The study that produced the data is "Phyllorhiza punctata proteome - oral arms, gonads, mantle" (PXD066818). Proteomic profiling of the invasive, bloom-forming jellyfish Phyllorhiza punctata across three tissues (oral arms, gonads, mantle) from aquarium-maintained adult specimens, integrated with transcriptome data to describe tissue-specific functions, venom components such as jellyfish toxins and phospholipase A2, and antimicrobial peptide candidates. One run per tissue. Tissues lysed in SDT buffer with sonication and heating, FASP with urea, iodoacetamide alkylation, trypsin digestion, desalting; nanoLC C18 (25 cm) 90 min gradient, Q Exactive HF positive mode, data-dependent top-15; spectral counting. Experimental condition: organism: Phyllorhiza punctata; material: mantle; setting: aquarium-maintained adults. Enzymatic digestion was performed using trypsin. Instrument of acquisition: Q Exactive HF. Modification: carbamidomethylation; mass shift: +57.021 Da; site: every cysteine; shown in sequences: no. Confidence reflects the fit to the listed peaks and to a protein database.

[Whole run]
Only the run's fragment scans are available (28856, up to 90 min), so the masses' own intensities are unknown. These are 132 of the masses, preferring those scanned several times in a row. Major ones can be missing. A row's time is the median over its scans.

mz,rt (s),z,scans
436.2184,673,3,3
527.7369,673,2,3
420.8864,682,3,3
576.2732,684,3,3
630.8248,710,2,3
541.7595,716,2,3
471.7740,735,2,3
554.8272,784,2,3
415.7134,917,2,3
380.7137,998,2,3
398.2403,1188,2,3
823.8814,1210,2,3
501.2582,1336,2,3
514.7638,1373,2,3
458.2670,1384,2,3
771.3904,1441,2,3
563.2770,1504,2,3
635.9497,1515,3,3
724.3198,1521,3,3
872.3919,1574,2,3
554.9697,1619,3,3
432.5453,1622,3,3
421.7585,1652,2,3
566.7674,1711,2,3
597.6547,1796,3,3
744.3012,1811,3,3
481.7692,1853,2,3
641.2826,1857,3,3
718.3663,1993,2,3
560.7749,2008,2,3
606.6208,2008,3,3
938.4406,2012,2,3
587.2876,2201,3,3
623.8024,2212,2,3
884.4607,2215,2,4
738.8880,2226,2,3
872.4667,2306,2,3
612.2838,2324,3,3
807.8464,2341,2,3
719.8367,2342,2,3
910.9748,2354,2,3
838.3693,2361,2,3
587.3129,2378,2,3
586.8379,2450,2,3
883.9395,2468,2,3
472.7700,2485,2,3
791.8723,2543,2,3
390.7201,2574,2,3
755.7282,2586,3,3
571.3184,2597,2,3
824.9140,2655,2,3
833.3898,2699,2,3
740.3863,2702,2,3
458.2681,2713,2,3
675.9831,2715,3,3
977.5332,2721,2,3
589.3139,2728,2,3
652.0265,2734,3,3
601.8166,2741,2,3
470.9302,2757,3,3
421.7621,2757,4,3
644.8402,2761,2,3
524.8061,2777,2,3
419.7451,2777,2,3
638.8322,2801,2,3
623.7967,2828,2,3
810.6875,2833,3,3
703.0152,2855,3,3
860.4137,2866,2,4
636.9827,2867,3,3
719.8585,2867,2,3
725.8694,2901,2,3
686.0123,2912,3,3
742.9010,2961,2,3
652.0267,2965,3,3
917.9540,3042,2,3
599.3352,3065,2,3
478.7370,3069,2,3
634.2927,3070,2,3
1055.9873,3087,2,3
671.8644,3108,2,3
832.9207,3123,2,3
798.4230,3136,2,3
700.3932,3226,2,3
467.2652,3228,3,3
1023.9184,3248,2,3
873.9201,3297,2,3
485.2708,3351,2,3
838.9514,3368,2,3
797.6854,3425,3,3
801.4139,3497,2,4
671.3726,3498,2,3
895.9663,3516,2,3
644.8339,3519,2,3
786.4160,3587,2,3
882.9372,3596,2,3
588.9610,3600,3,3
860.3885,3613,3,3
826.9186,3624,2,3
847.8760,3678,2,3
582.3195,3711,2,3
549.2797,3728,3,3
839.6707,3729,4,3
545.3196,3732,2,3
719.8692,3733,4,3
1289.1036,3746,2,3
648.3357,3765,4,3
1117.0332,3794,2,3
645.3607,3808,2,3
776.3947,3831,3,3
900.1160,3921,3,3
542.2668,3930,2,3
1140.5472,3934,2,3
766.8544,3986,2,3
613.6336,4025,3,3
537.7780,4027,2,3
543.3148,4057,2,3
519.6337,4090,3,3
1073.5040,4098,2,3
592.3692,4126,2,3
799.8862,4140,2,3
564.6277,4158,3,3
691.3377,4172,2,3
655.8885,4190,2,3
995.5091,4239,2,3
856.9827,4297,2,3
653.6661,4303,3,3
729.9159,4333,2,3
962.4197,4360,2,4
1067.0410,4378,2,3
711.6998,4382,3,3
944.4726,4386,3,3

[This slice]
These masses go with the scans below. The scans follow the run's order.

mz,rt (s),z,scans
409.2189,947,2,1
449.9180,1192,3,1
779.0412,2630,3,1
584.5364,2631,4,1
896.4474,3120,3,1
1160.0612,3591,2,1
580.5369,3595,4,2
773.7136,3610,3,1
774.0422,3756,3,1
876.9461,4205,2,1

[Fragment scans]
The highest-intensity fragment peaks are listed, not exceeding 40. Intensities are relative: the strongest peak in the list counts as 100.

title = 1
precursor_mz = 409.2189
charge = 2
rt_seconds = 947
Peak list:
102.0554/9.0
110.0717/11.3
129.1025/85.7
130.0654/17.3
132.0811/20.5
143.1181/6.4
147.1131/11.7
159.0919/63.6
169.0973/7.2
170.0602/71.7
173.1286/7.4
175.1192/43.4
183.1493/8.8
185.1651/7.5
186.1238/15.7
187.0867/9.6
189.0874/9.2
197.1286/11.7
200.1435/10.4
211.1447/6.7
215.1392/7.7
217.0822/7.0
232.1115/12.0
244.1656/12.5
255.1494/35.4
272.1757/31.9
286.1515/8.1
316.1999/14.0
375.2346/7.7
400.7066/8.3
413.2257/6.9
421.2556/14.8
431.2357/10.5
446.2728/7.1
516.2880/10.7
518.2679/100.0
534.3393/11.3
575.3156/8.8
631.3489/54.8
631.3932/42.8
Rank 1: no reliable match

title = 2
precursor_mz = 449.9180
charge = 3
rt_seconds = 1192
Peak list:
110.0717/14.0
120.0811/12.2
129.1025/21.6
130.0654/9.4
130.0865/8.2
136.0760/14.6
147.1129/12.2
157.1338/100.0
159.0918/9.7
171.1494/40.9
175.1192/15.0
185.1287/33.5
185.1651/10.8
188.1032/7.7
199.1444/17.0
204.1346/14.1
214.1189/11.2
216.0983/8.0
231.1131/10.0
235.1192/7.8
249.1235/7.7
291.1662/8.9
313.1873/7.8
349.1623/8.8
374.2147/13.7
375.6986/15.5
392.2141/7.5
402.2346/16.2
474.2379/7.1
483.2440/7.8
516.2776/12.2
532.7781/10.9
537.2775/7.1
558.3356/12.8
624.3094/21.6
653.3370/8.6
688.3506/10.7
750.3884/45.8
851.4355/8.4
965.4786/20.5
Rank 1: ALVLNSPHNPTGK
Confidence in the match: secure
Annotation:
* 110.07 = immonium H
* 129.10 = y1-H2O
* 130.09 = y1-NH3
* 147.11 = y1
* 157.13 = a2
* 185.13 = b2
* 204.13 = y2
* 235.12 = internal PH
* 349.16 = internal PHN
* 375.70 = y7 2+
* 402.23 = y4
* 516.28 = y5
* 532.78 = y10 2+
* 653.34 = y6
* 750.39 = y7

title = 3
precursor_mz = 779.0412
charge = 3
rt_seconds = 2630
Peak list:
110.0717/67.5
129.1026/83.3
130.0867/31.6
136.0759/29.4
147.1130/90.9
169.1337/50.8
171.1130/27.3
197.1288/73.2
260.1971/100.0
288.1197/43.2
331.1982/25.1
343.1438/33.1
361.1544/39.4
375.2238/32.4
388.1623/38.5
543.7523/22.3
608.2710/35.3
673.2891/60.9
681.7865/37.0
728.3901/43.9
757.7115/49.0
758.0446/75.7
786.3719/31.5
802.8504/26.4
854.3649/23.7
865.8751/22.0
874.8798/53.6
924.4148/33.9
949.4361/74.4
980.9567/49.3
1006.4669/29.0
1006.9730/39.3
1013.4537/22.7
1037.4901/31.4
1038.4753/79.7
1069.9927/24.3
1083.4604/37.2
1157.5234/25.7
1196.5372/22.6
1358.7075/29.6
Rank 1: TREGNDLYHEM[+15.9949]IESGVIDLK
Confidence in the match: probable
Annotation:
* 110.07 = immonium H
* 129.10 = y1-H2O
* 130.09 = y1-NH3
* 136.08 = immonium Y
* 147.11 = y1
* 260.20 = y2
* 375.22 = y3
* 543.75 = b9 2+
* 608.27 = b10 2+
* 673.29 = b6
* 681.79 = b11 2+
* 757.71 = precursor-CH4SO 3+
* 758.04 = precursor-CH4SO 3+ iso1
* 786.37 = b7
* 802.85 = b13 2+
* 865.88 = b15-H2O 2+
* 874.88 = b15 2+
* 924.41 = b16 2+
* 949.44 = b8
* 980.96 = b17 2+
* 1038.48 = b18 2+

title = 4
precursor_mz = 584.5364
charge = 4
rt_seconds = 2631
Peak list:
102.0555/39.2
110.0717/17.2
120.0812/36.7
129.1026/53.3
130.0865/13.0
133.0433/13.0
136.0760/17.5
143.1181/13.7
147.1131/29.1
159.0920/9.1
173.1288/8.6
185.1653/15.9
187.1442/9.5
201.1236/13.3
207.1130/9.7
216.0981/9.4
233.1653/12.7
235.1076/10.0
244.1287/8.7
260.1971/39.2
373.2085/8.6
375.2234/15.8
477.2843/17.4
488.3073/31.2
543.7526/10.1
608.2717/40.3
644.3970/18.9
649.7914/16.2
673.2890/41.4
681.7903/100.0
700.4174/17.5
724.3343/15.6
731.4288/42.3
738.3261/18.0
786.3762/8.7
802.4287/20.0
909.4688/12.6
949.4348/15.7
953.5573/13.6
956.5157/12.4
Same neutral mass as scan 3, at another charge and at about the same time. Recurring here: that scan's b7, b8, b9 2+, b10 2+, b11 2+, y1, y2 and y3.
Rank 1: TREGNDLYHEM[+15.9949]IESGVIDLK
Confidence in the match: secure
Annotation:
* 102.06 = immonium E
* 110.07 = immonium H
* 129.10 = y1-H2O
* 130.09 = y1-NH3
* 136.08 = immonium Y
* 147.11 = y1
* 244.13 = internal SGV
* 260.20 = y2
* 375.22 = y3
* 488.31 = y4
* 543.75 = b9 2+
* 608.27 = b10 2+
* 644.40 = y6
* 673.29 = b6
* 681.79 = b11 2+
* 731.43 = y7
* 738.33 = b12 2+
* 786.38 = b7
* 949.43 = b8

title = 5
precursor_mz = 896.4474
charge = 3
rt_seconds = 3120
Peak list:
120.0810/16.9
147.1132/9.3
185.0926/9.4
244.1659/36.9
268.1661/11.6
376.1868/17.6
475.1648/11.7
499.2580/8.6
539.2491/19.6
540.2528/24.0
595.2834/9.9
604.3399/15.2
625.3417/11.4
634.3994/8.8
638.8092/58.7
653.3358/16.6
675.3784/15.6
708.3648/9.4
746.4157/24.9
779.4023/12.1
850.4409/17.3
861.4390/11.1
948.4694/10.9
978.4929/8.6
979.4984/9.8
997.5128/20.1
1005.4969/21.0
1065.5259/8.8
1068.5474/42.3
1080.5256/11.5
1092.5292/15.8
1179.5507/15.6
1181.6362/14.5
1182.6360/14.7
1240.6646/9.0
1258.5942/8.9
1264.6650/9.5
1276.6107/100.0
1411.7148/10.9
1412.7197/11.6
Rank 1: LATGEHVAAFALTEPSSGSDAASIQTR
Confidence in the match: secure
Annotation:
* 120.08 = immonium F
* 185.09 = internal PS
* 268.17 = b3-H2O
* 499.26 = b10 2+
* 604.34 = y5
* 638.81 = y13 2+
* 675.38 = y6
* 708.36 = b7
* 746.42 = y7
* 779.40 = b8
* 850.44 = b9
* 861.44 = y8
* 948.47 = y9
* 979.50 = b10-H2O
* 997.51 = b10
* 1005.50 = y10
* 1068.55 = b11
* 1092.53 = y11
* 1179.55 = y12
* 1181.64 = b12
* 1182.64 = b12 iso1
* 1258.59 = y13-H2O
* 1264.67 = b13-H2O
* 1276.61 = y13
* 1411.71 = b14
* 1412.72 = b14 iso1

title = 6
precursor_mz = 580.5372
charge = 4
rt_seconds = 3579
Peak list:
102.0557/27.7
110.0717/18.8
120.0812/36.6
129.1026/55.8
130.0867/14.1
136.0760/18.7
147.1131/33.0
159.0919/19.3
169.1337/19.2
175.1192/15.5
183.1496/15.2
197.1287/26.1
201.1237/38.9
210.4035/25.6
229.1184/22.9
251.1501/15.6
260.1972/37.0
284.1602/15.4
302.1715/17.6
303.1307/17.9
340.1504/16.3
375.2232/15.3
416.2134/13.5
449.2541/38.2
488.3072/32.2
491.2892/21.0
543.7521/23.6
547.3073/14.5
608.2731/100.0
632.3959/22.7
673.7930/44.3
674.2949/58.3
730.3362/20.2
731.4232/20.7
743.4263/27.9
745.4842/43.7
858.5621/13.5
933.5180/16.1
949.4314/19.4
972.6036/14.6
Relative to scan 3, this peptide measures about 15.98 Da lighter. Shared peaks include that scan's b8, b9 2+, b10 2+, y1, y2 and y3. Moved by the same mass, divided by the ion's charge: that scan's b11 2+ to 673.79.
Rank 1: TREGNDLYHEMIESGVIDLK
Confidence in the match: secure
Annotation:
* 102.06 = immonium E
* 110.07 = immonium H
* 129.10 = y1-H2O
* 130.09 = y1-NH3
* 136.08 = immonium Y
* 147.11 = y1
* 260.20 = y2
* 375.22 = y3
* 488.31 = y4
* 543.75 = b9 2+
* 608.27 = b10 2+
* 673.79 = b11 2+
* 674.29 = b11 2+ iso1
* 730.34 = b12 2+
* 731.42 = y7
* 949.43 = b8

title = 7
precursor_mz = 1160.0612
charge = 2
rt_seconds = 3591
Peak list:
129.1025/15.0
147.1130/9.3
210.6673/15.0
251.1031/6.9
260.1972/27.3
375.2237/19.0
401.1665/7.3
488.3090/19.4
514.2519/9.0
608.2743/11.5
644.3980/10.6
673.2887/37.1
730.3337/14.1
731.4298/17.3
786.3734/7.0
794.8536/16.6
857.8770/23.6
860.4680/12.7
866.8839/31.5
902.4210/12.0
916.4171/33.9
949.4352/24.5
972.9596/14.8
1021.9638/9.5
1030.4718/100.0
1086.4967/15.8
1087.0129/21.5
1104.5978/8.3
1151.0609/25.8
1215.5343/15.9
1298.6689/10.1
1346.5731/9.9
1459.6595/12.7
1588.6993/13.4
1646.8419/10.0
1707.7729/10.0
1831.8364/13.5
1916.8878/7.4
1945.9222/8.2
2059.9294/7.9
The same neutral mass as scan 6, in a different charge state and at about the same time. Shared peaks include that scan's b8, b10 2+, b12 2+, y1, y2, y3, y4 and y7.
Rank 1: TREGNDLYHEMIESGVIDLK
Confidence in the match: probable
Annotation:
* 129.10 = y1-H2O
* 147.11 = y1
* 260.20 = y2
* 375.22 = y3
* 488.31 = y4
* 608.27 = b10 2+
* 644.40 = y6
* 673.29 = b6
* 730.33 = b12 2+
* 731.43 = y7
* 786.37 = b7
* 794.85 = b13 2+
* 857.88 = b15-H2O 2+
* 860.47 = y8
* 866.88 = b15 2+
* 916.42 = b16 2+
* 949.44 = b8
* 972.96 = b17 2+
* 1021.96 = b18-NH3 2+
* 1030.47 = b18 2+
* 1086.50 = b9
* 1087.01 = b19 2+
* 1104.60 = y10
* 1151.06 = precursor-H2O 2+
* 1215.53 = b10
* 1346.57 = b11
* 1459.66 = b12
* 1588.70 = b13
* 1646.84 = y14
* 1831.84 = b16
* 2059.93 = b18

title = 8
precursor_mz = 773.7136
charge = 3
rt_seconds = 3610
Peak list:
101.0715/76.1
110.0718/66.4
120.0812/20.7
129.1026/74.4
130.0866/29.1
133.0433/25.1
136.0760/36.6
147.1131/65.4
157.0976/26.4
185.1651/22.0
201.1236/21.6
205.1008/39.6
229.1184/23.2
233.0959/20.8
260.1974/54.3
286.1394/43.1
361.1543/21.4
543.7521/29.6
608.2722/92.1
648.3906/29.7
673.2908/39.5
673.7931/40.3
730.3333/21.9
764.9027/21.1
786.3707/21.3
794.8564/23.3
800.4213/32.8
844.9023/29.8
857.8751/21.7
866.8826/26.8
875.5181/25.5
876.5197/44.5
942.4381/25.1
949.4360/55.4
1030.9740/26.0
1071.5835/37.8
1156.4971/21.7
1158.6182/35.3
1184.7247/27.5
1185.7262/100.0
Same neutral mass as scan 6, at another charge. Recurring here: that scan's b8, b9 2+, b10 2+, b11 2+, b12 2+, y1 and y2.
Rank 1: TREGNDLYHEMIESGVIDLK
Confidence in the match: secure
Annotation:
* 110.07 = immonium H
* 129.10 = y1-H2O
* 130.09 = y1-NH3
* 136.08 = immonium Y
* 147.11 = y1
* 157.10 = internal GV
* 201.12 = internal DL-CO
* 229.12 = internal DL
* 260.20 = y2
* 543.75 = b9 2+
* 608.27 = b10 2+
* 673.29 = b6
* 673.79 = b11 2+
* 730.33 = b12 2+
* 786.37 = b7
* 794.86 = b13 2+
* 857.88 = b15-H2O 2+
* 866.88 = b15 2+
* 949.44 = b8

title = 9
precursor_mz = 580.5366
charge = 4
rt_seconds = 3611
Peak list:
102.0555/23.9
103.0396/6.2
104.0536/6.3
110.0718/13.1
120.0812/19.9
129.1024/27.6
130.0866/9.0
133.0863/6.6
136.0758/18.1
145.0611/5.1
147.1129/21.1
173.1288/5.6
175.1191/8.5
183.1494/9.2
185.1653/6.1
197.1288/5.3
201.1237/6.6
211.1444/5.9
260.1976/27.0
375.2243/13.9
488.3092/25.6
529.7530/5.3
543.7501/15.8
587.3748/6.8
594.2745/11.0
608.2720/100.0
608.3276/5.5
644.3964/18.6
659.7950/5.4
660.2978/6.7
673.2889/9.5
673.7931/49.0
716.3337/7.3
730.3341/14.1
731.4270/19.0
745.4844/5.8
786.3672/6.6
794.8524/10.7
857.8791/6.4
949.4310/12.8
Same neutral mass as scan 8, in a different charge state and at about the same time. The peaks in common include that scan's b8, b9 2+, b10 2+, b11 2+, b12 2+, b13 2+, y1 and y2.
Rank 1: TREGNDLYHEMIESGVIDLK
Confidence in the match: secure
Annotation:
* 102.06 = immonium E
* 104.05 = immonium M
* 110.07 = immonium H
* 129.10 = y1-H2O
* 130.09 = y1-NH3
* 136.08 = immonium Y
* 145.06 = internal SG
* 147.11 = y1
* 260.20 = y2
* 375.22 = y3
* 488.31 = y4
* 543.75 = b9 2+
* 587.37 = y5
* 608.27 = b10 2+
* 644.40 = y6
* 673.29 = b6
* 673.79 = b11 2+
* 730.33 = b12 2+
* 731.43 = y7
* 786.37 = b7
* 794.85 = b13 2+
* 857.88 = b15-H2O 2+
* 949.43 = b8

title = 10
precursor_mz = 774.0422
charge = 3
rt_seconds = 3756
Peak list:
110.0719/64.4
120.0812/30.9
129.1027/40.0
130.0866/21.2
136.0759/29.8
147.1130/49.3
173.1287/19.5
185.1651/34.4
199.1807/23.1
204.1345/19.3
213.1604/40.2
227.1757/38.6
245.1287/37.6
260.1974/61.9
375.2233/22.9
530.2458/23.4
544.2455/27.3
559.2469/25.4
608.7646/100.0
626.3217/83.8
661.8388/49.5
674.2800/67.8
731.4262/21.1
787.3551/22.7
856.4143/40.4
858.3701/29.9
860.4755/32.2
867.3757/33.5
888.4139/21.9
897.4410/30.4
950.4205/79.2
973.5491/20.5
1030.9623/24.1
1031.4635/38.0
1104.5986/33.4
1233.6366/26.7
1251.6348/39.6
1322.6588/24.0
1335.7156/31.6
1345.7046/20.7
Against scan 6, the neutral mass is about 0.99 Da heavier. Shared peaks include scan 6's y1, y2, y3 and y7. Shifted by that mass, divided by the ion's charge: scan 6's b8 to 950.42, b9 2+ to 544.25, b10 2+ to 608.76.
Rank 1: TREGN[+0.9840]DLYHEMIESGVIDLK
Confidence in the match: probable
Annotation:
* 110.07 = immonium H
* 129.10 = y1-H2O
* 130.09 = y1-NH3
* 136.08 = immonium Y
* 147.11 = y1
* 185.17 = internal VI-CO
* 213.16 = internal VI
* 260.20 = y2
* 375.22 = y3
* 544.25 = b9 2+
* 559.25 = b5
* 608.76 = b10 2+
* 674.28 = b6
* 731.43 = y7
* 787.36 = b7
* 858.37 = b15-H2O 2+
* 860.48 = y8
* 867.38 = b15 2+
* 950.42 = b8
* 973.55 = y9
* 1030.96 = b18 2+
* 1031.46 = b18 2+ iso1
* 1104.60 = y10
* 1233.64 = y11

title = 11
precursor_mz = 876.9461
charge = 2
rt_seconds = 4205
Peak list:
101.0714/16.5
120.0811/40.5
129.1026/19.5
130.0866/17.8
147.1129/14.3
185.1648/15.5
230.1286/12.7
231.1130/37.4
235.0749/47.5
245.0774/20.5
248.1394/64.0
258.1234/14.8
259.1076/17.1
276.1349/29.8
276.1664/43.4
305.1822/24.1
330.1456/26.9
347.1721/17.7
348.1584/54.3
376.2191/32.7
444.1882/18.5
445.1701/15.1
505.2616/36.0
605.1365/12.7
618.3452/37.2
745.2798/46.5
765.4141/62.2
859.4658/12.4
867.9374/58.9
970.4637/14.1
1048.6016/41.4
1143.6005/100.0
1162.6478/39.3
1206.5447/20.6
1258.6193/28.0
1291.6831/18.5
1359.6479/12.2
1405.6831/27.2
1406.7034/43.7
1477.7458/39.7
Rank 1: QFADENGLLFLEASAK
Confidence in the match: secure
Annotation:
* 101.07 = a1
* 120.08 = immonium F
* 129.10 = y1-H2O
* 130.09 = y1-NH3
* 147.11 = y1
* 245.08 = internal DE
* 248.14 = a2
* 258.12 = b2-H2O
* 259.11 = b2-NH3
* 276.13 = b2
* 305.18 = y3
* 330.15 = b3-NH3
* 347.17 = b3
* 376.22 = y4
* 444.19 = b4-H2O
* 445.17 = b4-NH3
* 505.26 = y5
* 618.35 = y6
* 745.28 = b7-NH3
* 765.41 = y7
* 867.94 = precursor-H2O 2+
* 970.46 = b9-H2O
* 1048.60 = y10
* 1162.65 = y11
* 1291.68 = y12
* 1359.65 = b12-H2O
* 1477.75 = y14

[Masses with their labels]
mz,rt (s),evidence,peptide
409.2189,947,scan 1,unknown
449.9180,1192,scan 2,ALVLNSPHNPTGK
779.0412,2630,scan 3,TREGNDLYHEM[+15.9949]IESGVIDLK
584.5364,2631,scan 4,TREGNDLYHEM[+15.9949]IESGVIDLK
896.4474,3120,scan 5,LATGEHVAAFALTEPSSGSDAASIQTR
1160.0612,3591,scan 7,TREGNDLYHEMIESGVIDLK
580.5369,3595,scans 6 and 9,TREGNDLYHEMIESGVIDLK
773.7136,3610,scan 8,TREGNDLYHEMIESGVIDLK
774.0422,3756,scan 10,TREGN[+0.9840]DLYHEMIESGVIDLK
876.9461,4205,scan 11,QFADENGLLFLEASAK